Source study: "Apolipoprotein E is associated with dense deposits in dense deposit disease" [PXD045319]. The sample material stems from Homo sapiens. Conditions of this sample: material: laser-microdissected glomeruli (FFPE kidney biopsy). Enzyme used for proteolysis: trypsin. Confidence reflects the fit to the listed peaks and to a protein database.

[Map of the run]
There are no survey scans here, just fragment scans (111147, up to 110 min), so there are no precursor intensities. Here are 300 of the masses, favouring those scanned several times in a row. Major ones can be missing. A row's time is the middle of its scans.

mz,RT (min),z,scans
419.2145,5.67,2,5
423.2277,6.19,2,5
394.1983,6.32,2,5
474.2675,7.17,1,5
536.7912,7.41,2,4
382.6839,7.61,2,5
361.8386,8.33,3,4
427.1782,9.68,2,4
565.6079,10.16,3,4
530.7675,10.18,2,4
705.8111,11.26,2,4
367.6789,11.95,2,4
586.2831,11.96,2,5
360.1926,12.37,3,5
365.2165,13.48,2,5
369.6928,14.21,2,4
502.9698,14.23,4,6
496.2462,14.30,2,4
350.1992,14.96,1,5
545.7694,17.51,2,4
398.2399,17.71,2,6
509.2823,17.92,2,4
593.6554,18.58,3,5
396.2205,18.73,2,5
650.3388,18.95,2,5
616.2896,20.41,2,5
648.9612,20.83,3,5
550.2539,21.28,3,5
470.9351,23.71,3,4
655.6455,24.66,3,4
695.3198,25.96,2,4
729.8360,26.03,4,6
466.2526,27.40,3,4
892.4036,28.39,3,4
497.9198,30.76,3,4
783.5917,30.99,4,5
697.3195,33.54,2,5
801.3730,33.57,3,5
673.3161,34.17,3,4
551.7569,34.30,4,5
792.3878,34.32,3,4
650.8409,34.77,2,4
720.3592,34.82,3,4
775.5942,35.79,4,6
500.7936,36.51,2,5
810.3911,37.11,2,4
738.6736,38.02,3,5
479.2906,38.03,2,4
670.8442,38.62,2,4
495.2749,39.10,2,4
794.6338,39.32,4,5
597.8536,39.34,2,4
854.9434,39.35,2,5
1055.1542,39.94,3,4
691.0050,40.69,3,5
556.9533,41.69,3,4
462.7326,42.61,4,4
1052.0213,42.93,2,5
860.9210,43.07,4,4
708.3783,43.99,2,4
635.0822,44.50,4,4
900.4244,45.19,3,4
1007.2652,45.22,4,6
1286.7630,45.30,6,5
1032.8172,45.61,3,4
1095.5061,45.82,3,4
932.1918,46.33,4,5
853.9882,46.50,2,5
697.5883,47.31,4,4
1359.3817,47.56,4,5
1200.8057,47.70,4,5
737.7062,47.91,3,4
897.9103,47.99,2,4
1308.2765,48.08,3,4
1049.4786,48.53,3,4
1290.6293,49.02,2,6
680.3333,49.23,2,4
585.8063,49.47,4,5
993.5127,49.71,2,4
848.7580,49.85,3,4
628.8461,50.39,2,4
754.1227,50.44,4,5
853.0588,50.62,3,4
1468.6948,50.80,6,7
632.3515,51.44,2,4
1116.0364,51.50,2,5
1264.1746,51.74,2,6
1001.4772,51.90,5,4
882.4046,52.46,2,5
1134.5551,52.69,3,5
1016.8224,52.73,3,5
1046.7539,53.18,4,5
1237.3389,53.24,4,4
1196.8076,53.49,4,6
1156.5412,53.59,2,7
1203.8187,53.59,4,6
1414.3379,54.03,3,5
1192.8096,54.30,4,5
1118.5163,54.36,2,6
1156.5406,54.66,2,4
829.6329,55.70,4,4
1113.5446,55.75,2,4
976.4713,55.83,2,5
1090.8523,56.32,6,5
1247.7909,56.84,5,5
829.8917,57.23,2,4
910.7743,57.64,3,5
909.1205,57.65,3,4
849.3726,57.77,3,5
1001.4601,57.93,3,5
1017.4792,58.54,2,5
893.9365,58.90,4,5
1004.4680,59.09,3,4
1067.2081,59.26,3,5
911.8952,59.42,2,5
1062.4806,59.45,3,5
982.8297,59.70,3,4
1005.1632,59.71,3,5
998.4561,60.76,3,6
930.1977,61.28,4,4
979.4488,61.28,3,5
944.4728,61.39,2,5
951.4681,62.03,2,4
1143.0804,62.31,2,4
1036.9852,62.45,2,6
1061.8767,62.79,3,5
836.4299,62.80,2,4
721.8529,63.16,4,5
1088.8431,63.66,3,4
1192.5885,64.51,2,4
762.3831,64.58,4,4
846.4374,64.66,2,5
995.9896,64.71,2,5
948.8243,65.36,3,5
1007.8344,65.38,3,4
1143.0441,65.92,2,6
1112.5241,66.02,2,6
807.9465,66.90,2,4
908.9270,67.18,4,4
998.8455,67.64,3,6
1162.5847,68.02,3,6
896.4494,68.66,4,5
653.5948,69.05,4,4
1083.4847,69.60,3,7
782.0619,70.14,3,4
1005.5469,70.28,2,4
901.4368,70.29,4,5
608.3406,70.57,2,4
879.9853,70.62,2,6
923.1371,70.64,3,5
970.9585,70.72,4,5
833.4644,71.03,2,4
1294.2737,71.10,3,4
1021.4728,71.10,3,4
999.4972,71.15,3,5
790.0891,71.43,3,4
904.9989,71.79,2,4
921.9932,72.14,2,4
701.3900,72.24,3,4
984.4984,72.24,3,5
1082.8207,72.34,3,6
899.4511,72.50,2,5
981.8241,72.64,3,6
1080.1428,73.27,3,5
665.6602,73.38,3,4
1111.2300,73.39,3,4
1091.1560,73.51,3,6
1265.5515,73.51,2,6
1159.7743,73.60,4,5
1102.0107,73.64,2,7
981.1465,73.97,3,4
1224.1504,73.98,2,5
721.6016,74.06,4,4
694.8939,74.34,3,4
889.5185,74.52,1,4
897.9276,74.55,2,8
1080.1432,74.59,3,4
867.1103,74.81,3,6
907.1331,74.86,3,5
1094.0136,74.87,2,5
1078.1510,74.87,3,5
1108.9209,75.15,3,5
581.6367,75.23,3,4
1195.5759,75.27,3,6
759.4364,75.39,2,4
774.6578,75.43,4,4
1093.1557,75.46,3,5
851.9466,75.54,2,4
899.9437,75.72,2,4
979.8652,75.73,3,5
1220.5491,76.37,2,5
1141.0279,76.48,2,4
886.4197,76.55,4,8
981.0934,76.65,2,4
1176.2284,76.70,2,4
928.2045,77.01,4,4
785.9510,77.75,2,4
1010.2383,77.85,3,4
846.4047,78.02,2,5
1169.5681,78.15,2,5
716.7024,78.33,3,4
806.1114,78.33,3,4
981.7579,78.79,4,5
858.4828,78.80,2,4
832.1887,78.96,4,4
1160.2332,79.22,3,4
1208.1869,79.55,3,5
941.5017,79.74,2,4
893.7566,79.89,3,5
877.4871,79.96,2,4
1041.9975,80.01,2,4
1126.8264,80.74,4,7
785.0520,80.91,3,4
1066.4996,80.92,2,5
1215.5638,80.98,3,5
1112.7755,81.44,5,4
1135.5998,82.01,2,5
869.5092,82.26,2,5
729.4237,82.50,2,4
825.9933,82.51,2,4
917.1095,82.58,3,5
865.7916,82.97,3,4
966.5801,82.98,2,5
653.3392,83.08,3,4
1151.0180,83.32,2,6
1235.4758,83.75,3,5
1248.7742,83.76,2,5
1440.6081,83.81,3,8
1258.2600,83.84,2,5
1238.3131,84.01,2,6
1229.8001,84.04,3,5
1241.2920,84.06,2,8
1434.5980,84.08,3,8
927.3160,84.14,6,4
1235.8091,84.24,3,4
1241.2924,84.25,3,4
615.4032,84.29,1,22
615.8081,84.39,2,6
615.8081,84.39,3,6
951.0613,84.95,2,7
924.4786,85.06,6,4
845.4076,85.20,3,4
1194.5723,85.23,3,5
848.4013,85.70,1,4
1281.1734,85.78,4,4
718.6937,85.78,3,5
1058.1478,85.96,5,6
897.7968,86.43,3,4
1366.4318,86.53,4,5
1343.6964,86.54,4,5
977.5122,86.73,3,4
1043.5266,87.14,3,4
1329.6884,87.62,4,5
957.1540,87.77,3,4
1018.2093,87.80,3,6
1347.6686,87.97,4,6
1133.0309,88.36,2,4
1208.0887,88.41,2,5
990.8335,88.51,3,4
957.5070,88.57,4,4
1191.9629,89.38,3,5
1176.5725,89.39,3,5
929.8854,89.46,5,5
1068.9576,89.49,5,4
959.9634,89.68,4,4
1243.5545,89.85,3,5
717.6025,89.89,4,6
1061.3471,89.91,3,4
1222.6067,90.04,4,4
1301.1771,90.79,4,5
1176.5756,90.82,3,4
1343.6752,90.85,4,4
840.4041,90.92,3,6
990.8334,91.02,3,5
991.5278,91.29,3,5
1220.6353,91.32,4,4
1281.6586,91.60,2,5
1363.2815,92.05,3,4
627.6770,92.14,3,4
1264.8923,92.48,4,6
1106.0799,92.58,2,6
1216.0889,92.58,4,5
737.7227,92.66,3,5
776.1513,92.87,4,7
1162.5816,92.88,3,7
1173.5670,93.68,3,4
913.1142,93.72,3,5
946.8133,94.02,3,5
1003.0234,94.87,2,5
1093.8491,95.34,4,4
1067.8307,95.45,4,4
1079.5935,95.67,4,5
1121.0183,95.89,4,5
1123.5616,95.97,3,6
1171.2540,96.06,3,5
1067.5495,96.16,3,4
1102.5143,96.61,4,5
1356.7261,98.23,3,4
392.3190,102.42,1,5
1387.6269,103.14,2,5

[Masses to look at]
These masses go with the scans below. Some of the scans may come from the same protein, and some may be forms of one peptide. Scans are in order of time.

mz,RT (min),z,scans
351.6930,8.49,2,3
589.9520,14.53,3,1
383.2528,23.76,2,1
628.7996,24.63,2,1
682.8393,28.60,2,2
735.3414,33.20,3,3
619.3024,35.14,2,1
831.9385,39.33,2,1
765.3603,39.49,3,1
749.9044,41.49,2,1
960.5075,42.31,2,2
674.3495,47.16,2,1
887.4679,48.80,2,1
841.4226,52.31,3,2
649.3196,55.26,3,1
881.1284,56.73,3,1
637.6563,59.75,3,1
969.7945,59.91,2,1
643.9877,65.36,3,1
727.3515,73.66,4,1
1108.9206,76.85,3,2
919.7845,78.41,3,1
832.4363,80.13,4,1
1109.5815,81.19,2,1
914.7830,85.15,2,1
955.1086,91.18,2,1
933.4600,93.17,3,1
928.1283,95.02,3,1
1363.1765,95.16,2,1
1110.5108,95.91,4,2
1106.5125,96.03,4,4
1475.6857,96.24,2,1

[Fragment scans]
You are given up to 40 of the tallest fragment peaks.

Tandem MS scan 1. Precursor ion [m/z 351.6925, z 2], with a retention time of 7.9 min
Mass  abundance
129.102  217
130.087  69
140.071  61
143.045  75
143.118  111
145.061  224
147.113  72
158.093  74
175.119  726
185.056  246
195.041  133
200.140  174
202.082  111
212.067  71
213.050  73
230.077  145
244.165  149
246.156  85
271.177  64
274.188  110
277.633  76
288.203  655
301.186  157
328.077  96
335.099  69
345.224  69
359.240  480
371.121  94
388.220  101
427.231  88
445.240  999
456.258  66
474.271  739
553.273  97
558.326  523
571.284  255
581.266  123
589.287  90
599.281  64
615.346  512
Ion assignments: y1-H2O 129.102 | y1-NH3 130.087 | b2 145.061 | y1 147.113 | GSG internal 202.082 | y2 244.165 | y3 301.186 | y4 388.220 | y5-H2O 427.231 | y5 445.240 | y6 558.326 | y7 615.346
Suggested sequence: SGLGSGPK (prob. 0.99)

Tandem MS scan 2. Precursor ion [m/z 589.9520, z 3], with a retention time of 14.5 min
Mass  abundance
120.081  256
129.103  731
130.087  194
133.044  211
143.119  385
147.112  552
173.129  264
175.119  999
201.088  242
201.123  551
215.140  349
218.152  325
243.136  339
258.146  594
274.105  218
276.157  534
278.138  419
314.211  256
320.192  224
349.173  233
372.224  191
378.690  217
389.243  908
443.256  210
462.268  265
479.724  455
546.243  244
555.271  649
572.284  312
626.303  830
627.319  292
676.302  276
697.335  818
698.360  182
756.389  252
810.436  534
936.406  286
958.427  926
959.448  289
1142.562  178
Ion assignments: immonium F 120.081 | y1 175.119 | EA internal 201.088 | y4^2 278.138 | y6^2 349.173 | b6^2 378.690 | b8^2 479.724 | y4 555.271 | y5 626.303 | b5 627.319 | y6 697.335 | y7 810.436 | b8 958.427 | b10 1142.562
Suggested sequence: K[+14.0157]HEAFESDLAAHQDR (prob. 0.65) / KHE[+14.0157]AFESDLAAHQDR (prob. 0.15) / KHEAFE[+14.0157]SDLAAHQDR (prob. 0.05)
Positional isomers that this scan does not fully resolve.

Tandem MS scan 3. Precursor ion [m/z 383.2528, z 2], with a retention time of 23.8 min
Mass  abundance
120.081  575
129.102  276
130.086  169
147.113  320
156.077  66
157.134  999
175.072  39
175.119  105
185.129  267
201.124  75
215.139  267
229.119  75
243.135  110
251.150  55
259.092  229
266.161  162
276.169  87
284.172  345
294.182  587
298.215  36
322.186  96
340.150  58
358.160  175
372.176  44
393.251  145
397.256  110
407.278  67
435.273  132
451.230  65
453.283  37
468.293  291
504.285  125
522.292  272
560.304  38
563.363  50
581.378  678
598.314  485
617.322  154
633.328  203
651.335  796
Ion assignments: y1-H2O 129.102 | y1-NH3 130.086 | y1 147.113 | a2 157.134 | b2 185.129 | y2-H2O 266.161 | y2 284.172 | b3 298.215 | AIH internal 322.186 | y3 397.256 | LAIH internal 435.273 | y4 468.293 | y5 581.378
Suggested sequence: AILAIHK (prob. 0.98)

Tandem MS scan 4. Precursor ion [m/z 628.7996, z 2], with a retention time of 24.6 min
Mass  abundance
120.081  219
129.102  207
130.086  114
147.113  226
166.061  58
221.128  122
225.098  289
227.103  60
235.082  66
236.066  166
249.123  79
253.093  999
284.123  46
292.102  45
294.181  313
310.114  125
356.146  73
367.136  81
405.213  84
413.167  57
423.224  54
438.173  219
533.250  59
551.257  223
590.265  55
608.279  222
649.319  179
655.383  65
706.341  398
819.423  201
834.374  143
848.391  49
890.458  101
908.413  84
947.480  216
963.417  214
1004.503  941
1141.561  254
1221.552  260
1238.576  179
Ion assignments: immonium F 120.081 | y1-H2O 129.102 | y1-NH3 130.086 | y1 147.113 | a2 225.098 | PE internal 227.103 | b2-H2O 235.082 | b2 253.093 | GPE internal 284.123 | b3-H2O 292.102 | y2 294.181 | b3 310.114 | PEE internal 356.146 | b4 367.136 | y3-H2O 405.213 | GPEE internal 413.167 | y3 423.224 | b5 438.173 | b6-H2O 533.250 | b6 551.257 | b7-H2O 590.265 | b7 608.279 | y5 649.319 | y6 706.341 | y7 819.423 | b9 834.374 | y8 890.458 | y9 947.480 | b10 963.417 | y10 1004.503 | y11 1141.561
Suggested sequence: DHGGALGPEEFK (prob. 0.99)

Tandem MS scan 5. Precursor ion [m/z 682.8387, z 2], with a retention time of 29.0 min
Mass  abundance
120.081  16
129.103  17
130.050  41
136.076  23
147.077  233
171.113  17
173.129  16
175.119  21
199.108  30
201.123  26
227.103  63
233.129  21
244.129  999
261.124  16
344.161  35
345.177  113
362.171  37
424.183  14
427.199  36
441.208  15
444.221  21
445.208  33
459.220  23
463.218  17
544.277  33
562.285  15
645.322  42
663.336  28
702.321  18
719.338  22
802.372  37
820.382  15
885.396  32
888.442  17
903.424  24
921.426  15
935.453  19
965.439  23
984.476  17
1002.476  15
Ion assignments: y1-NH3 130.050 | immonium Y 136.076 | y1 147.077 | TP-CO internal 171.113 | a2 173.129 | TP internal 199.108 | b2 201.123 | y2-NH3 227.103 | PY-CO internal 233.129 | y2 244.129 | PY internal 261.124 | PYT-H2O internal 344.161 | b4 345.177 | PYT internal 362.171 | b5-H2O 441.208 | b5 459.220 | PYTT internal 463.218 | PYTTV internal 562.285 | PYTTVT internal 663.336 | b7 719.338 | b8-H2O 802.372 | b8 820.382 | y8-H2O 888.442 | b9-H2O 903.424 | b9 921.426
Suggested sequence: LSGSNPYTTVTPQ (prob. 0.99)

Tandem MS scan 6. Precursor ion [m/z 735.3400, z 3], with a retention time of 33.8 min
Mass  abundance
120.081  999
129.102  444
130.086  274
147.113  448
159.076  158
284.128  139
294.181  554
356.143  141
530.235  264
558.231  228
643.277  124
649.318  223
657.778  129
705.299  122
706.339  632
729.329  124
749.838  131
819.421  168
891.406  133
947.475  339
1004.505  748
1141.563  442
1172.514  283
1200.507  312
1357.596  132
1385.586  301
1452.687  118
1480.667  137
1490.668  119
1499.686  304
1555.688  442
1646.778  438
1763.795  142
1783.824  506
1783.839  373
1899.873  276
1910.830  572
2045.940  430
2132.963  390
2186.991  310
Against scan 4, this peptide measures about 947.41 Da heavier. The peaks in common include that scan's y1, y2, y5, y6, y7, y9, y10 and y11. Moved by the same mass: that scan's b2 to 1200.507 (b10 here), b5 to 1385.586 (b13 here), b7 to 1555.688 (b15 here), b10 to 1910.830 (b18 here).
Ion assignments: immonium F 120.081 | y1-H2O 129.102 | y1-NH3 130.086 | y1 147.113 | b2 159.076 | y2 294.181 | PEE internal 356.143 | a5 530.235 | b5 558.231 | y5 649.318 | b12^2 657.778 | b6 705.299 | y6 706.339 | prec-H2O^3 729.329 | b14^2 749.838 | y7 819.421 | y9 947.475 | y10 1004.505 | y11 1141.563 | a10 1172.514 | b10 1200.507 | a13 1357.596 | b13 1385.586 | b14-H2O 1480.667 | b15 1555.688 | y15 1646.778 | y16 1783.839 | b18 1910.830 | y18 2045.940 | y19 2132.963
Suggested sequence: ASFN[+0.9840]HFDKDHGGALGPEEFK (prob. 0.90)

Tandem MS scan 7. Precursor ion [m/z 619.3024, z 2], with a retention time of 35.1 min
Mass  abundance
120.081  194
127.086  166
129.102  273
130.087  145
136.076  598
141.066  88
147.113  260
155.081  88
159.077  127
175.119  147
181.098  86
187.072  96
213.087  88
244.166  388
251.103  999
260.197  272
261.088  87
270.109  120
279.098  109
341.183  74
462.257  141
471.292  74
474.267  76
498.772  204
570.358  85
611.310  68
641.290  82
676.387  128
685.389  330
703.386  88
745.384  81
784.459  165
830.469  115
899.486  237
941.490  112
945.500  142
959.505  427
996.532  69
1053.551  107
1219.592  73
Ion assignments: T[-18.0106]A-CO internal 127.086 | y1-H2O 129.102 | y1-NH3 130.087 | immonium Y 136.076 | y1 147.113 | T[-18.0106]A internal 155.081 | ET[-18.0106] internal 213.087 | a2 251.103 | y2 260.197 | b2-H2O 261.088 | b2 279.098 | y4 462.257 | y6 676.387 | y8 830.469 | y9-H2O 941.490 | y9 959.505
Suggested sequence: DYET[-18.0106]ATLSDIK (prob. 0.80) / DYE[-18.0106]TATLSDIK (prob. 0.05)
Positional isomers that this scan does not fully resolve.

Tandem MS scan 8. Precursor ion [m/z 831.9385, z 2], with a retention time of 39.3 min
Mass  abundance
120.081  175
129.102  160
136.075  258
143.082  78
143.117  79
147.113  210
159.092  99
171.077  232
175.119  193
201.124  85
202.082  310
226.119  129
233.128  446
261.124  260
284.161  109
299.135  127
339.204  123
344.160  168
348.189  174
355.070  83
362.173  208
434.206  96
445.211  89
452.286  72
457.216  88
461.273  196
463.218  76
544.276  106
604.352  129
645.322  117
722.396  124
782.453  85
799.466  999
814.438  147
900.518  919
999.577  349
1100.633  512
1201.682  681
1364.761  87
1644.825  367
Ion assignments: y1-H2O 129.102 | immonium Y 136.075 | y1 147.113 | TV internal 201.124 | b2 202.082 | PQ internal 226.119 | PY-CO internal 233.128 | PY internal 261.124 | b3 299.135 | PQI internal 339.204 | PYT-H2O internal 344.160 | y3 348.189 | PYT internal 362.173 | PQII internal 452.286 | y4 461.273 | PYTT internal 463.218 | y13-H2O^2 722.396 | y7 799.466 | y8 900.518 | y9 999.577 | y10 1100.633 | y11 1201.682
Suggested sequence: SNPYTTVTPQIINSK (prob. 0.99)

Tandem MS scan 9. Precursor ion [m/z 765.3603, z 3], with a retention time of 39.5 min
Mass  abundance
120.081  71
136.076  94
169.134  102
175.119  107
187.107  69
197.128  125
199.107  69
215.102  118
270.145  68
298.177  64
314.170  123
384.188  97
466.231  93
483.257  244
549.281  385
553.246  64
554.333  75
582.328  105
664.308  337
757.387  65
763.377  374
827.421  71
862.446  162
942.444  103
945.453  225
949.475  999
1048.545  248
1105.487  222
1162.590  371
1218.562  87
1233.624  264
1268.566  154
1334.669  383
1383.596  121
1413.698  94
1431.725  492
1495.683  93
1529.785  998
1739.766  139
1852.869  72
Ion assignments: immonium Y 136.076 | y1 175.119 | y9^2 553.246 | y7 827.421 | y8 942.444 | y9 1105.487 | y10 1268.566 | y11 1383.596 | y14 1739.766 | y15 1852.869
Suggested sequence: IAQELNELDYYDSHNVNTR (prob. 0.90)

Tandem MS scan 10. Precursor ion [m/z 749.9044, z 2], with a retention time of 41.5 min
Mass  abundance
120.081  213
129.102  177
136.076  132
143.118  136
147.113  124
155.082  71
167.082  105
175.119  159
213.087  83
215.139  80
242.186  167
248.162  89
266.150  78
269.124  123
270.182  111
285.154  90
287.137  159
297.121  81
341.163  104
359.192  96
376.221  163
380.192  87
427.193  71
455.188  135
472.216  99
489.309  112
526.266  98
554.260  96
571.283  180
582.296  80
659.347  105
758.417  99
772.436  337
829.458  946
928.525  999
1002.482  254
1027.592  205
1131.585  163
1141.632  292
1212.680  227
Ion assignments: y1-H2O 129.102 | y1 147.113 | GP internal 155.082 | y2 248.162 | b3-H2O 269.124 | ANV internal 285.154 | b3 287.137 | GPW internal 341.163 | y3-NH3 359.192 | y3 376.221 | b5-NH3 455.188 | b5 472.216 | y4 489.309 | b6-NH3 554.260 | b6 571.283 | y6 772.436 | y7 829.458 | y8 928.525 | y9 1027.592 | y10 1141.632 | y11 1212.680
Suggested sequence: ASQANVVGPWIQTK (prob. 0.99)

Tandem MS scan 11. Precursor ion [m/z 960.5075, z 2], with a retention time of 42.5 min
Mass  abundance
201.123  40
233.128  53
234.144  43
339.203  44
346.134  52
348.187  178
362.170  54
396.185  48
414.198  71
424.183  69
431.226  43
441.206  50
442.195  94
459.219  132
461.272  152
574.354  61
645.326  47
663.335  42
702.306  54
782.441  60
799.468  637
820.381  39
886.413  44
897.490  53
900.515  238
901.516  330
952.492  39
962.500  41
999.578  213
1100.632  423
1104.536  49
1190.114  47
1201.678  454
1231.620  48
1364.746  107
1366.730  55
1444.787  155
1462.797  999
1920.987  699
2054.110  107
Against scan 8, the neutral mass is about 257.14 Da heavier. The peaks in common include that scan's y3, y4, y7, y8, y9, y10 and y11. Shifted by that mass: scan 8's b2 to 459.219 (b5 here).
Ion assignments: b2 201.123 | y2 234.144 | PQI internal 339.203 | SGSN internal 346.134 | y3 348.187 | PYT internal 362.170 | a5 431.226 | b5-H2O 441.206 | b5-NH3 442.195 | b5 459.219 | y4 461.272 | y5 574.354 | PYTTVT internal 663.335 | b7-NH3 702.306 | y7-NH3 782.441 | y7 799.468 | b8 820.381 | y8 900.515 | y9 999.578 | y10 1100.632 | y11 1201.678 | y12 1364.746
Suggested sequence: LSGSNPYTTVTPQIINSK (prob. 0.99)

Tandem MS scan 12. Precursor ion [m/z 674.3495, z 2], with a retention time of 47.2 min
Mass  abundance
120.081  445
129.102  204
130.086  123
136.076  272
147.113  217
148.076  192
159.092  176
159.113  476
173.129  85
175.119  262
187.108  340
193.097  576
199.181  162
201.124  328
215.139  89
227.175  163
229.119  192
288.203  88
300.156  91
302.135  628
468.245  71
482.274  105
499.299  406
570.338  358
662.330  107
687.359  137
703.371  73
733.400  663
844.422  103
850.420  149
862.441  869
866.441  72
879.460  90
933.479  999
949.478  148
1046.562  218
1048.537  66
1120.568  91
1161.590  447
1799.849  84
Ion assignments: immonium Y 136.076 | a2 159.113 | y1 175.119 | b2 187.108 | DL-CO internal 201.124 | DL internal 229.119 | y2 288.203 | DLA internal 300.156 | b3 302.135 | b5-H2O 468.245 | y4-NH3 482.274 | y4 499.299 | y5 570.338 | y6 733.400 | y7 862.441 | y8 933.479 | y9 1046.562 | y10 1161.590
Suggested sequence: SVDLAEYAPNLR (prob. 0.99)

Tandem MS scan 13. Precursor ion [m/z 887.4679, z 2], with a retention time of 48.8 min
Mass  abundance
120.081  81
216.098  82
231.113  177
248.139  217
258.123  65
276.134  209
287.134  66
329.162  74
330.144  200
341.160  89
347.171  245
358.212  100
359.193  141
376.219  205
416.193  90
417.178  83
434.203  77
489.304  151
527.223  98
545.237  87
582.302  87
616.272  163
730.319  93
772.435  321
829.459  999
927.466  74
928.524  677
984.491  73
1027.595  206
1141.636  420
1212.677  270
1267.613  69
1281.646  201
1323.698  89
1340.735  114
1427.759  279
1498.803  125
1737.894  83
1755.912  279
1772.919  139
Relative to scan 10, the neutral mass is about 275.13 Da heavier. The peaks in common include that scan's y3, y4, y6, y7, y8, y9, y10 and y11.
Ion assignments: immonium F 120.081 | SQ internal 216.098 | a2 248.139 | b2-H2O 258.123 | b2 276.134 | ASQ internal 287.134 | b3-H2O 329.162 | b3-NH3 330.144 | GPW internal 341.160 | b3 347.171 | y3-H2O 358.212 | y3-NH3 359.193 | y3 376.219 | b4-H2O 416.193 | b4-NH3 417.178 | b4 434.203 | y4 489.304 | b5-NH3 545.237 | b6-NH3 616.272 | b7-NH3 730.319 | y6 772.435 | y7 829.459 | b9-H2O 927.466 | y8 928.524 | b10-H2O 984.491 | y9 1027.595 | y10 1141.636 | y11 1212.677 | b12-H2O 1267.613 | y12-NH3 1323.698 | y12 1340.735 | y13 1427.759 | y14 1498.803
Suggested sequence: QFASQANVVGPWIQTK (prob. 0.99)

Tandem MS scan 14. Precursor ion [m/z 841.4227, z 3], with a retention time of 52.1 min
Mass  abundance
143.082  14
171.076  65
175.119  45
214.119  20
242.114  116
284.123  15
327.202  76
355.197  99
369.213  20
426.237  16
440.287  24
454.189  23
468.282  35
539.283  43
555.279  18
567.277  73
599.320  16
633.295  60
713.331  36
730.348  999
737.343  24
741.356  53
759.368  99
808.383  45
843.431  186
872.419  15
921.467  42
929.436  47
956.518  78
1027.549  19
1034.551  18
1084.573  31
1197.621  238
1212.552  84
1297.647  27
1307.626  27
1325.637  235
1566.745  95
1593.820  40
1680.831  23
Ion assignments: none made
Suggested sequence: unidentified

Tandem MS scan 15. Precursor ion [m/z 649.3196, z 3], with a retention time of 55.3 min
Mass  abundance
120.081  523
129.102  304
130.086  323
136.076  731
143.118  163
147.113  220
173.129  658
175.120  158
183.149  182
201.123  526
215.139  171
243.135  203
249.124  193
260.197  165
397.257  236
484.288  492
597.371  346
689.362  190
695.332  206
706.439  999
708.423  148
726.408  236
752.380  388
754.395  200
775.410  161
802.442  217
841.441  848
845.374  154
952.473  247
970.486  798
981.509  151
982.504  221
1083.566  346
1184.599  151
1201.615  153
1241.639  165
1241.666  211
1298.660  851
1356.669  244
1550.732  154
Ion assignments: y1-H2O 129.102 | y1-NH3 130.086 | y1 147.113 | a2 173.129 | b2 201.123 | TL internal 215.139 | IE internal 243.135 | y2 260.197 | y3 397.257 | y4 484.288 | y5 597.371 | y6 726.408 | y7 841.441 | b8-H2O 845.374 | y8-H2O 952.473 | y8 970.486 | y9 1083.566 | y11 1241.639 | y12 1356.669
Suggested sequence: ISIEM[+15.9949]N[+0.9840]GTLEDQ[+0.9840]LSHLK (prob. 0.98)

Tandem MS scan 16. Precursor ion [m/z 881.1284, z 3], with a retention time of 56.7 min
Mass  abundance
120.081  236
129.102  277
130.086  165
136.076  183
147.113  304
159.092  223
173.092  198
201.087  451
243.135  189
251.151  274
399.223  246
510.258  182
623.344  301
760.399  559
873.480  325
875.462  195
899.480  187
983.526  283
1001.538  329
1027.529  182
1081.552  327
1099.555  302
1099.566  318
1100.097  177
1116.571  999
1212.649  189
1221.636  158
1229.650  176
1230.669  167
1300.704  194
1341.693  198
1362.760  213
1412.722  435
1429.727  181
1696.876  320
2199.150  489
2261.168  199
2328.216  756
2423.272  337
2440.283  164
Ion assignments: y1-H2O 129.102 | y1-NH3 130.086 | immonium Y 136.076 | y1 147.113 | a2 173.092 | b2 201.087 | LE internal 243.135 | LH internal 251.151 | y4 510.258 | y5 623.344 | y6 760.399 | y7 873.480 | prec-NH3^3 875.462 | y8-H2O 983.526 | y8 1001.538 | y17-NH3^2 1027.529 | b9-H2O 1081.552 | y9-NH3 1099.555 | b9 1099.566 | y18^2 1100.097 | y9 1116.571 | b10 1212.649 | y10 1229.650 | y11 1300.704 | b11 1341.693 | b12 1412.722 | y12 1429.727 | y18 2199.150 | b19 2261.168 | y19 2328.216 | y20-H2O 2423.272
Suggested sequence: EALEKTEK[+42.0106]QLEAIDQLHLEYAK (prob. 0.65) / EALEK[+42.0106]TEKQLEAIDQLHLEYAK (prob. 0.20)
Positional isomers that this scan does not fully resolve.

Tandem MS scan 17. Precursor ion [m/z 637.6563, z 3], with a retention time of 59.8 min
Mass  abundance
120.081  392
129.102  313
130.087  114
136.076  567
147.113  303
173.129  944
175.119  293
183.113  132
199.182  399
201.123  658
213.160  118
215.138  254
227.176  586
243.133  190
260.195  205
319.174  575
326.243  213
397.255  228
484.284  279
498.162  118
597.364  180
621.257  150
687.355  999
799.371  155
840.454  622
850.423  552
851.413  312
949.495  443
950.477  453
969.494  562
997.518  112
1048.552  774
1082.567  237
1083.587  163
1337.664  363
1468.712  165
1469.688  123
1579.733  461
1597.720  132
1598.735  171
Compared with scan 15, the neutral mass is about 34.99 Da lighter. Recurring here: scan 15's b2, y1, y2, y3, y4 and y5.
Ion assignments: y1-H2O 129.102 | y1-NH3 130.087 | y1 147.113 | a2 173.129 | b2-H2O 183.113 | b2 201.123 | TL internal 215.138 | IE internal 243.133 | y2 260.195 | y3 397.255 | y4 484.284 | y5 597.364 | y14^2 799.371 | y7 840.454 | y8 969.494 | y9 1082.567 | y12 1337.664 | y13 1468.712 | y14-H2O 1579.733 | y14 1597.720 | y14+i 1598.735
Suggested sequence: ISIEMN[-17.0265]GTLEDQLSHLK (prob. 0.70)

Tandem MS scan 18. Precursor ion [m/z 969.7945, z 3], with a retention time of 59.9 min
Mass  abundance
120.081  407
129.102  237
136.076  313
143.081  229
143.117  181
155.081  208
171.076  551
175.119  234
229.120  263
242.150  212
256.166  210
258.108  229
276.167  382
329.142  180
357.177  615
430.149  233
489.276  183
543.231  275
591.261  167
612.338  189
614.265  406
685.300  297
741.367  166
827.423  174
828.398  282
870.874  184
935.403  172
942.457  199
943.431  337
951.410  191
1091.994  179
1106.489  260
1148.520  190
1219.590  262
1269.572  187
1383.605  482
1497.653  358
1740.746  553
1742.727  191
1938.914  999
Ion assignments: immonium Y 136.076 | AA internal 143.081 | y1 175.119 | b2 229.120 | QI internal 242.150 | IAA internal 256.166 | EQ internal 258.108 | y2 276.167 | b3 357.177 | y4 489.276 | b6 612.338 | y6 741.367 | y7 828.398 | y14^2 870.874 | y8 943.431 | y18^2 1091.994 | y9 1106.489 | y19^2 1148.520 | y10 1269.572 | y12 1497.653 | y14 1740.746
Suggested sequence: VEQIAAIAQ[+0.9840]ELNELDYYDSHN[+0.9840]VNTR (prob. 0.60) / VEQIAAIAQ[+0.9840]ELNELDYYDSHNVN[+0.9840]TR (prob. 0.35)
Positional isomers that this scan does not fully resolve.

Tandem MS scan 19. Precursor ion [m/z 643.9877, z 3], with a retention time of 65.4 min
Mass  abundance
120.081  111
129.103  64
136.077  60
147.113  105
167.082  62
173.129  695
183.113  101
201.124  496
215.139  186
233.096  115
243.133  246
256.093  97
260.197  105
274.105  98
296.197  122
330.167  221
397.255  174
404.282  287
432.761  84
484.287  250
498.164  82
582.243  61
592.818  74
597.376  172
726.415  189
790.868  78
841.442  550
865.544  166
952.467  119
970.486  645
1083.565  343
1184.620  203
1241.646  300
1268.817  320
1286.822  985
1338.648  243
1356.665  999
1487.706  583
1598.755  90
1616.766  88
Against scan 15, the neutral mass is about 16.00 Da lighter. Recurring here: scan 15's y4, y5, y6, y7, y8, y9, y11 and y12.
Ion assignments: y1-H2O 129.103 | y1 147.113 | a2 173.129 | b2-H2O 183.113 | b2 201.124 | TL internal 215.139 | IE internal 243.133 | N[+0.9840]GT-H2O internal 256.093 | y2 260.197 | N[+0.9840]GT internal 274.105 | b3-H2O 296.197 | SIE internal 330.167 | y3 397.255 | y4 484.287 | y10^2 592.818 | y5 597.376 | y6 726.415 | y7 841.442 | y8-H2O 952.467 | y8 970.486 | y9 1083.565 | y10 1184.620 | y11 1241.646 | y12-H2O 1338.648 | y12 1356.665 | y13 1487.706 | y14-H2O 1598.755 | y14 1616.766
Suggested sequence: ISIEMN[+0.9840]GTLEDQ[+0.9840]LSHLK (prob. 0.98)

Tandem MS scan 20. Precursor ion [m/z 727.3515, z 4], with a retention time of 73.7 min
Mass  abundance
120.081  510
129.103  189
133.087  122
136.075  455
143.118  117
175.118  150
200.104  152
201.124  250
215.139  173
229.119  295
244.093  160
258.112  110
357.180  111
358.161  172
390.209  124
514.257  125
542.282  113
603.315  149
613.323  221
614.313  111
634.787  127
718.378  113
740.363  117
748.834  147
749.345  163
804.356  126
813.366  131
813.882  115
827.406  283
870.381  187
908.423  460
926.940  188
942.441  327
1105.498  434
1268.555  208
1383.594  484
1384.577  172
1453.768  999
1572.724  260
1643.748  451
Compared with scan 9, the neutral mass is about 612.32 Da heavier. The peaks in common include scan 9's y1, y7, y8, y9, y10 and y11.
Ion assignments: immonium Y 136.075 | y1 175.118 | AQ internal 200.104 | a2 201.124 | b2 229.119 | NE internal 244.093 | b3 358.161 | y3 390.209 | b5 542.282 | y5 603.315 | b6 613.323 | y10^2 634.787 | y12^2 748.834 | y13-H2O^2 804.356 | y13^2 813.366 | y7 827.406 | y14^2 870.381 | y15^2 926.940 | y8 942.441 | y9 1105.498 | y10 1268.555 | y11 1383.594
Suggested sequence: VEQ[+0.9840]IAAIAQELNELDYYDSHNVNTR (prob. 0.98)

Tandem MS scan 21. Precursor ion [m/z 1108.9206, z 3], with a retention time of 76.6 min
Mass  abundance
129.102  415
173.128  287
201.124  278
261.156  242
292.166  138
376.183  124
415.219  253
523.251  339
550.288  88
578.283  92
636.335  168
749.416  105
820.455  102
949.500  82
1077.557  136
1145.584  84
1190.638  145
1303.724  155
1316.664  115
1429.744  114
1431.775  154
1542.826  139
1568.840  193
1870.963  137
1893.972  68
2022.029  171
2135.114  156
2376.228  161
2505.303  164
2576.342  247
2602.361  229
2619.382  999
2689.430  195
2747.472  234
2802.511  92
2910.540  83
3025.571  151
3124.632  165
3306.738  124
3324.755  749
Ion assignments: y1-H2O 129.102 | a2 173.128 | b2 201.124 | y2 261.156 | YK internal 292.166 | y3 376.183 | b4 415.219 | y4 523.251 | a5 550.288 | b5 578.283 | y5 636.335 | y6 749.416 | y7 820.455 | y8 949.500 | y9 1077.557 | b10 1145.584 | y10 1190.638 | y11 1303.724 | y12 1431.775 | y13 1568.840 | b16 1893.972 | b17 2022.029 | b18 2135.114 | b21 2505.303 | b22 2576.342 | y22-NH3 2602.361 | y22 2619.382 | b23 2689.430 | y23 2747.472 | b24 2802.511 | y24 2910.540 | y25 3025.571 | y26 3124.632 | prec 3324.755
Suggested sequence: SIVDYKPNLDLLEQQHQLIQEALIFDNK (prob. 0.99)

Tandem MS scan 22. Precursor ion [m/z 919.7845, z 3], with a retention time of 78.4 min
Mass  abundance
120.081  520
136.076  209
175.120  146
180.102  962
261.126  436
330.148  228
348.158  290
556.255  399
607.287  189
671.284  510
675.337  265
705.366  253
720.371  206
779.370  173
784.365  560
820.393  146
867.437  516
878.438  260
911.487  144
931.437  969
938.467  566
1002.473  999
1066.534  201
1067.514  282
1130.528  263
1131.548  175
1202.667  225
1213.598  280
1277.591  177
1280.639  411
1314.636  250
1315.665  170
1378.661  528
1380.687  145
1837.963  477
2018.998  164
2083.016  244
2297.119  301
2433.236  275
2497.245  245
Ion assignments: immonium F 120.081 | y1 175.120 | b2 261.126 | b3-H2O 330.148 | b3 348.158 | y4 556.255 | y5-CH4SO 607.287 | y5 671.284 | b6 675.337 | y6-CH4SO 720.371 | y6 784.365 | y7-CH4SO 867.437 | b16^2 878.438 | y7 931.437 | y8 1002.473 | y9-CH4SO 1066.534 | y9 1130.528 | y10-CH4SO 1213.598 | y10 1277.591 | b12 1280.639 | y11 1378.661 | y18-CH4SO 2018.998 | y18 2083.016 | y20 2297.119 | y22-CH4SO 2433.236 | y22 2497.245
Suggested sequence: IM[+15.9949]SLVDPNHSGLVTFQAFIDFM[+15.9949]SR (prob. 0.99)

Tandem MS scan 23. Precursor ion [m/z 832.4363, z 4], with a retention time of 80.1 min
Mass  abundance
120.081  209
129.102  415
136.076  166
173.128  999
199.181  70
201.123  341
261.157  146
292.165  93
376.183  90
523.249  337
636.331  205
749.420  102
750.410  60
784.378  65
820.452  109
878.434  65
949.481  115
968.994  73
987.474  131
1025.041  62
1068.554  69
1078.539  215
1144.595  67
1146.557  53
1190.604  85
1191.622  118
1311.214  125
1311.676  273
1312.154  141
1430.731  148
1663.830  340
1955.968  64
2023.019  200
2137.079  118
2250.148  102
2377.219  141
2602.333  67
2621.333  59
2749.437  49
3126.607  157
Compared with scan 21, the neutral mass is about 1.98 Da heavier. The peaks in common include that scan's b2, y2, y3, y4, y5, y6, y7 and y8. Moved by the same mass: scan 21's y22 to 2621.333, y23 to 2749.437, y26 to 3126.607.
Ion assignments: immonium F 120.081 | y1-H2O 129.102 | immonium Y 136.076 | a2 173.128 | b2 201.123 | y2 261.157 | YK internal 292.165 | y3 376.183 | y4 523.249 | y5 636.331 | y6 749.420 | b19^3 750.410 | y7 820.452 | y8 949.481 | y16-H2O^2 968.994 | b18^2 1068.554 | y9 1078.539 | b10 1146.557 | y10 1191.622 | b17 2023.019 | y22 2621.333 | y23 2749.437 | y26 3126.607
Suggested sequence: SIVDYKPN[+0.9840]LDLLEQQHQLIQ[+0.9840]EALIFDNK (prob. 0.55) / SIVDYKPNLDLLEQ[+0.9840]QHQLIQ[+0.9840]EALIFDNK (prob. 0.15) / SIVDYKPNLDLLEQQ[+0.9840]HQLIQ[+0.9840]EALIFDNK (prob. 0.15) / SIVDYKPNLDLLEQQHQ[+0.9840]LIQ[+0.9840]EALIFDNK (prob. 0.10)
Positional isomers that this scan does not fully resolve.

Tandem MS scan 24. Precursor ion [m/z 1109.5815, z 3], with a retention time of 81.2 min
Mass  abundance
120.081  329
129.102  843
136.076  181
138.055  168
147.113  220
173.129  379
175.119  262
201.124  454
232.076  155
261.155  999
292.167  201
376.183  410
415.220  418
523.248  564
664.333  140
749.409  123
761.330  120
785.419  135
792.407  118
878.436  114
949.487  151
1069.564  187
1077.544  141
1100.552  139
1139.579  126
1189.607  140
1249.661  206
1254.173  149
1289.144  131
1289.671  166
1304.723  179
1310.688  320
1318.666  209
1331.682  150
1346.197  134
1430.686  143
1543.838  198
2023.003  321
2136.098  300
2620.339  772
Ion assignments: immonium F 120.081 | y1-H2O 129.102 | immonium Y 136.076 | y1 147.113 | a2 173.129 | b2 201.124 | y2 261.155 | YK internal 292.167 | y3 376.183 | b4 415.220 | y4 523.248 | y6 749.409 | b7-H2O 785.419 | y8 949.487 | y9 1077.544 | y19-NH3^2 1139.579 | b22^2 1289.144 | y22^2 1310.688 | b17 2023.003 | b18 2136.098 | y22 2620.339
Suggested sequence: SIVDYKPN[+0.9840]LDLLEQQHQLIQEALIFDNK at M+1 (prob. 0.60) / SIVDYKPNLDLLEQQHQLIQ[+0.9840]EALIFDNK at M+1 (prob. 0.15)

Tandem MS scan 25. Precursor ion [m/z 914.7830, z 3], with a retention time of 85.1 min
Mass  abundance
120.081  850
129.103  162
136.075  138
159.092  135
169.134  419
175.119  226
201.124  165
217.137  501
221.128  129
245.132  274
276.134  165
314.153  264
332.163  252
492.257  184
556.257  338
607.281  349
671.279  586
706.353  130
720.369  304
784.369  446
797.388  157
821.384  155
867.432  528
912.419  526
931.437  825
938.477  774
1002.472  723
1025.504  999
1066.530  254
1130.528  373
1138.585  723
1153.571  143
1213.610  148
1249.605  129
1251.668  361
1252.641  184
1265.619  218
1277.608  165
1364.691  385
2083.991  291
Relative to scan 22, the neutral mass is about 15.00 Da lighter. Recurring here: that scan's y1, y4, y5, y6, y7, y8, y9 and y10. Shifted by that mass: that scan's b12 to 1265.619.
Ion assignments: immonium F 120.081 | y1 175.119 | SL internal 201.124 | a2 217.137 | b2 245.132 | FQ internal 276.134 | b3-H2O 314.153 | b3 332.163 | y4-CH4SO 492.257 | y4 556.257 | y5-CH4SO 607.281 | y5 671.279 | y6-CH4SO 720.369 | y6 784.369 | y7-CH4SO 867.432 | y7 931.437 | y8-CH4SO 938.477 | y8 1002.472 | y9-CH4SO 1066.530 | y9 1130.528 | y22^2 1249.605 | b12 1265.619 | y10 1277.608 | b13 1364.691 | y18 2083.991
Suggested sequence: IMSLVDPN[+0.9840]HSGLVTFQAFIDFM[+15.9949]SR (prob. 0.90)

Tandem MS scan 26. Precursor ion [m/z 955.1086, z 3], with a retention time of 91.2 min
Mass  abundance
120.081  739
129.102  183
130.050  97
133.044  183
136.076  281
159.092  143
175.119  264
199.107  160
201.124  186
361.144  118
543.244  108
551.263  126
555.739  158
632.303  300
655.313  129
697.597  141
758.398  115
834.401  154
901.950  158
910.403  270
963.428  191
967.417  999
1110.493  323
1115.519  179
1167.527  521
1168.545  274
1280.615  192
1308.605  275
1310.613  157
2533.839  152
Ion assignments: immonium F 120.081 | immonium C(cam) 133.044 | immonium Y 136.076 | y1 175.119 | IS internal 201.124 | b6 551.263 | b11^2 555.739 | y5 632.303 | b13^2 655.313 | y7 910.403 | b10 963.428 | y8 967.417 | b11 1110.493 | y10 1167.527 | y11 1280.615
Suggested sequence: DHGGALGPEEFKAC[+57.0215]LISLGYDVENDR at M+1 (prob. 0.90)

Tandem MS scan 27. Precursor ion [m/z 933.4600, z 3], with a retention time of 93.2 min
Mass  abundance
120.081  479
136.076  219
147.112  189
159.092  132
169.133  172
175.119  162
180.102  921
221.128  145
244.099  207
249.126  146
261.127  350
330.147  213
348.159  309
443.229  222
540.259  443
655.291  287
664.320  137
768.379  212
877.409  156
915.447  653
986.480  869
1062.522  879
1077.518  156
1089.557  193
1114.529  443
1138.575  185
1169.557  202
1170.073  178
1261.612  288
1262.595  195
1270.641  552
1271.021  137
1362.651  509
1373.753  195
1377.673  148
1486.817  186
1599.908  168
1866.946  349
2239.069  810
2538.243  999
Relative to scan 22, the neutral mass is about 41.03 Da heavier. Recurring here: scan 22's b2, b3 and y1. Shifted by that mass: scan 22's y22 to 2538.243.
Ion assignments: immonium F 120.081 | y1 175.119 | TF-CO internal 221.128 | TF internal 249.126 | b2 261.127 | b3-H2O 330.147 | b3 348.159 | b4-H2O 443.229 | y4 540.259 | y5 655.291 | y6 768.379 | y7 915.447 | y8 986.480 | y18^2 1062.522 | y9 1114.529 | y20^2 1169.557 | y10 1261.612 | y11 1362.651 | y19 2239.069 | y22 2538.243
Suggested sequence: IM[+15.9949]SLVDPNH[+57.0215]SGLVTFQAFIDFMSR (prob. 0.65)

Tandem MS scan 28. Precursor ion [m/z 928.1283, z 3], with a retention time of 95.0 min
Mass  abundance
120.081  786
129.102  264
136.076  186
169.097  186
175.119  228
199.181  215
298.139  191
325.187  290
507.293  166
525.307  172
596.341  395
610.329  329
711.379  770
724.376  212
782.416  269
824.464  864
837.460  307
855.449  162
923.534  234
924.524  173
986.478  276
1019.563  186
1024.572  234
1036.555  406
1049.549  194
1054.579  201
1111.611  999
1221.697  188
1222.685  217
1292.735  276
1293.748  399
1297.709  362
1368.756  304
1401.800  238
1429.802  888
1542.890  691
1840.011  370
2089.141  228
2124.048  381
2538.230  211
Ion assignments: none made
Suggested sequence: unidentified

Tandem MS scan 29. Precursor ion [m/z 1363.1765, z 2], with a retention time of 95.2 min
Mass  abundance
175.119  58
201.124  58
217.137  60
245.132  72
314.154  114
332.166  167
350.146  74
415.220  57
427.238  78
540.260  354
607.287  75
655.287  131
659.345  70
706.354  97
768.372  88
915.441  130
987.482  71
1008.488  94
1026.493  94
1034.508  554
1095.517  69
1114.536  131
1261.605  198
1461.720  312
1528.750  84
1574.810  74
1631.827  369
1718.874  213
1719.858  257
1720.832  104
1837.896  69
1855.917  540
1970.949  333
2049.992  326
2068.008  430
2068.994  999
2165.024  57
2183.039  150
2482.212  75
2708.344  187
Relative to scan 25, this peptide measures about 16.99 Da lighter. Shared peaks include that scan's b2, b3 and y1.
Ion assignments: y1 175.119 | SL internal 201.124 | a2 217.137 | b2 245.132 | b3-H2O 314.154 | b3 332.166 | SLVD internal 415.220 | b4-H2O 427.238 | y4 540.260 | y5 655.287 | b6 659.345 | y6 768.372 | y7 915.441 | y9 1114.536 | y10 1261.605 | y12 1461.720 | y13 1574.810 | y14 1631.827 | y15 1718.874 | y16-H2O 1837.896 | y16 1855.917 | y18-NH3 2049.992 | y19-NH3 2165.024
Suggested sequence: IMSLVDPNHSGLVTFQAFIDFMSR (prob. 0.99)

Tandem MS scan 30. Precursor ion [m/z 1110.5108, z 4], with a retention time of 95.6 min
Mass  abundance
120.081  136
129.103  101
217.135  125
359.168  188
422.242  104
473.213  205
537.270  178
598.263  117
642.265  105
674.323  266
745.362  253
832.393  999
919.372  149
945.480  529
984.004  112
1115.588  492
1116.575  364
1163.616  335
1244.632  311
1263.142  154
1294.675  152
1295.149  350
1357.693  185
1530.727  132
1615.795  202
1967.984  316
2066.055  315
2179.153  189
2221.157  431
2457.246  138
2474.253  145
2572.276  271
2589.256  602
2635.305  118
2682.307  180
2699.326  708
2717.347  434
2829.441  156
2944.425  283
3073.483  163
Ion assignments: immonium F 120.081 | y1-H2O 129.103 | y3 422.242 | PFNN internal 473.213 | y4 537.270 | b6-NH3 598.263 | y5 674.323 | y6 745.362 | y7 832.393 | y8 945.480 | y17^2 984.004 | y10 1115.588 | y20^2 1163.616 | y11 1244.632 | y12 1357.693 | y14 1615.795 | y18 2066.055 | y19 2179.153 | y21 2457.246 | y22 2572.276 | y23-H2O 2682.307
Suggested sequence: AAPFNNWM[+15.9949]ESAM[+15.9949]EDLQDMFIVHTIEEIEGLISAHDQFK (prob. 0.55) / AAPFNNWM[+15.9949]ESAMEDLQDM[+15.9949]FIVHTIEEIEGLISAHDQFK (prob. 0.20) / AAPFNNWMESAM[+15.9949]EDLQDM[+15.9949]FIVHTIEEIEGLISAHDQFK (prob. 0.10)
Positional isomers that this scan does not fully resolve.

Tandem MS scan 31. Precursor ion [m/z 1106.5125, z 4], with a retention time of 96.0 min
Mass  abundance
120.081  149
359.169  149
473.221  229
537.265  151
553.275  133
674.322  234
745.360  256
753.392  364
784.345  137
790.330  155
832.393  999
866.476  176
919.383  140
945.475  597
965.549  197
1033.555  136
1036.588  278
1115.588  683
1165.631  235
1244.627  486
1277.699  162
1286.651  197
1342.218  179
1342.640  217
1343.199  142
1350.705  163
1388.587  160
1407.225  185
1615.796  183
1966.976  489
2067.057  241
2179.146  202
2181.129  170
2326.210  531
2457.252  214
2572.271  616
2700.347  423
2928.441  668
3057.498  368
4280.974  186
Ion assignments: immonium F 120.081 | PFN internal 359.169 | TIEE internal 473.221 | y4 537.265 | y5 674.322 | y6 745.360 | b7-NH3 784.345 | y7 832.393 | y8 945.475 | y10 1115.588 | y11 1244.627 | y22^2 1286.651 | y24^2 1407.225 | y14 1615.796 | y17 1966.976 | y19 2179.146 | y20 2326.210 | y21 2457.252 | y22 2572.271 | y23 2700.347 | y25 2928.441 | y26 3057.498 | y36 4280.974
Suggested sequence: AAPFNNWM[+15.9949]ESAMEDLQDMFIVHTIEEIEGLISAHDQFK (prob. 0.45) / AAPFNNWMESAM[+15.9949]EDLQDMFIVHTIEEIEGLISAHDQFK (prob. 0.45)
Positional isomers that this scan does not fully resolve.

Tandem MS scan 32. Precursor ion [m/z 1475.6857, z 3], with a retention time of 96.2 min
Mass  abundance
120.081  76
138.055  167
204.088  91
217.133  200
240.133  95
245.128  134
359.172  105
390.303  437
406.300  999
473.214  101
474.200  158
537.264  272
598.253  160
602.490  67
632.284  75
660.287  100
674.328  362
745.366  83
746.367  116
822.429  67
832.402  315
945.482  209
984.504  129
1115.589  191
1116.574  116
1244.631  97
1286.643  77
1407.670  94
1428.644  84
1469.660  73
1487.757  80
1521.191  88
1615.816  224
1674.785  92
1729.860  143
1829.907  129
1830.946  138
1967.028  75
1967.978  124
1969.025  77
Ion assignments: immonium F 120.081 | b3 240.133 | PFN internal 359.172 | PFNN internal 473.214 | y4 537.264 | y5 674.328 | y6 745.366 | y6+i 746.367 | y7 832.402 | y8 945.482 | y10 1115.589 | y11 1244.631 | y22^2 1286.643 | y14 1615.816
Suggested sequence: AAPFNNWM[+15.9949]ESAMEDLQDMFIVHTIEEIEGLISAHDQFK at M+2 (prob. 0.55) / AAPFNNWMESAM[+15.9949]EDLQDMFIVHTIEEIEGLISAHDQFK at M+2 (prob. 0.25)
Positional isomers that this scan does not fully resolve.

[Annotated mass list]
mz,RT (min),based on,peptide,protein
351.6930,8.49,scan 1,SGLGSGPK,MGST3
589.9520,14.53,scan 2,K[+14.0157]HEAFESDLAAHQDR (site uncertain),ACTN4 (or a close relative)
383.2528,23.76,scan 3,AILAIHK,ACTN4
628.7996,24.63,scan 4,DHGGALGPEEFK,ACTN4
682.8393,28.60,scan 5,LSGSNPYTTVTPQ,ACTN4
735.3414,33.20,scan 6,ASFN[+0.9840]HFDKDHGGALGPEEFK,ACTN4
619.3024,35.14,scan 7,DYET[-18.0106]ATLSDIK (site uncertain),ACTN4
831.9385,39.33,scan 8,SNPYTTVTPQIINSK,ACTN4
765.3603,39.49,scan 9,IAQELNELDYYDSHNVNTR,ACTN4
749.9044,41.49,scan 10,ASQANVVGPWIQTK,ACTN4
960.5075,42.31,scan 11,LSGSNPYTTVTPQIINSK,ACTN4
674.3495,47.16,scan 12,SVDLAEYAPNLR,PPFIBP1 (or a close relative)
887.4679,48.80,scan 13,QFASQANVVGPWIQTK,ACTN4
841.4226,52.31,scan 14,not assigned,-
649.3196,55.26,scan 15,ISIEM[+15.9949]N[+0.9840]GTLEDQ[+0.9840]LSHLK,ACTN4
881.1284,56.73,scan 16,EALEKTEK[+42.0106]QLEAIDQLHLEYAK (site uncertain),ACTN4
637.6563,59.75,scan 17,ISIEMN[-17.0265]GTLEDQLSHLK (uncertain),"ACTN4, if the peptide is right"
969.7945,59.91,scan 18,VEQIAAIAQ[+0.9840]ELNELDYYDSHN[+0.9840]VNTR (site uncertain),ACTN4
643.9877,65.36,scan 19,ISIEMN[+0.9840]GTLEDQ[+0.9840]LSHLK,ACTN4
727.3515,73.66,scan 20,VEQ[+0.9840]IAAIAQELNELDYYDSHNVNTR,ACTN4
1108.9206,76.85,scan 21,SIVDYKPNLDLLEQQHQLIQEALIFDNK,ACTN4
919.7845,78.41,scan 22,IM[+15.9949]SLVDPNHSGLVTFQAFIDFM[+15.9949]SR,ACTN4
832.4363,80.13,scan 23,SIVDYKPN[+0.9840]LDLLEQQHQLIQ[+0.9840]EALIFDNK (site uncertain),ACTN4
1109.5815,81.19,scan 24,SIVDYKPN[+0.9840]LDLLEQQHQLIQEALIFDNK at M+1 (uncertain),"ACTN4, if the peptide is right"
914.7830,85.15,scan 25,IMSLVDPN[+0.9840]HSGLVTFQAFIDFM[+15.9949]SR,ACTN4
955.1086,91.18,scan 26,DHGGALGPEEFKAC[+57.0215]LISLGYDVENDR at M+1,ACTN4
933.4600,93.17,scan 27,IM[+15.9949]SLVDPNH[+57.0215]SGLVTFQAFIDFMSR (uncertain),"ACTN4, if the peptide is right"
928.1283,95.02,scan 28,not assigned,-
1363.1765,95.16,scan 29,IMSLVDPNHSGLVTFQAFIDFMSR,ACTN4
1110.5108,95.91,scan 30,AAPFNNWM[+15.9949]ESAM[+15.9949]EDLQDMFIVHTIEEIEGLISAHDQFK (site uncertain),ACTN4
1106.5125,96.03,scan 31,AAPFNNWM[+15.9949]ESAMEDLQDMFIVHTIEEIEGLISAHDQFK (site uncertain),ACTN4
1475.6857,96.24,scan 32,AAPFNNWM[+15.9949]ESAMEDLQDMFIVHTIEEIEGLISAHDQFK at M+2 (uncertain),"ACTN4, if the peptide is right"

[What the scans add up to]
- Scans 2, 3, 4, 5, 6, 7, 8, 9, 10, 11, 13, 15, 16, 18, 19, 20, 21, 22, 23, 25, 26, 29, 30 and 31: 18 peptides of Alpha-actinin-4 (ACTN4, O43707). These scans cover residues 440-450, 455-494, 514-535, 537-574, 586-592, 605-622, 653-668, 675-691, 696-723, 772-805 and 814-837 of its 911 residues. 1 of the peptides could also come from a close relative. Scans 17, 24, 27 and 32 may belong here too.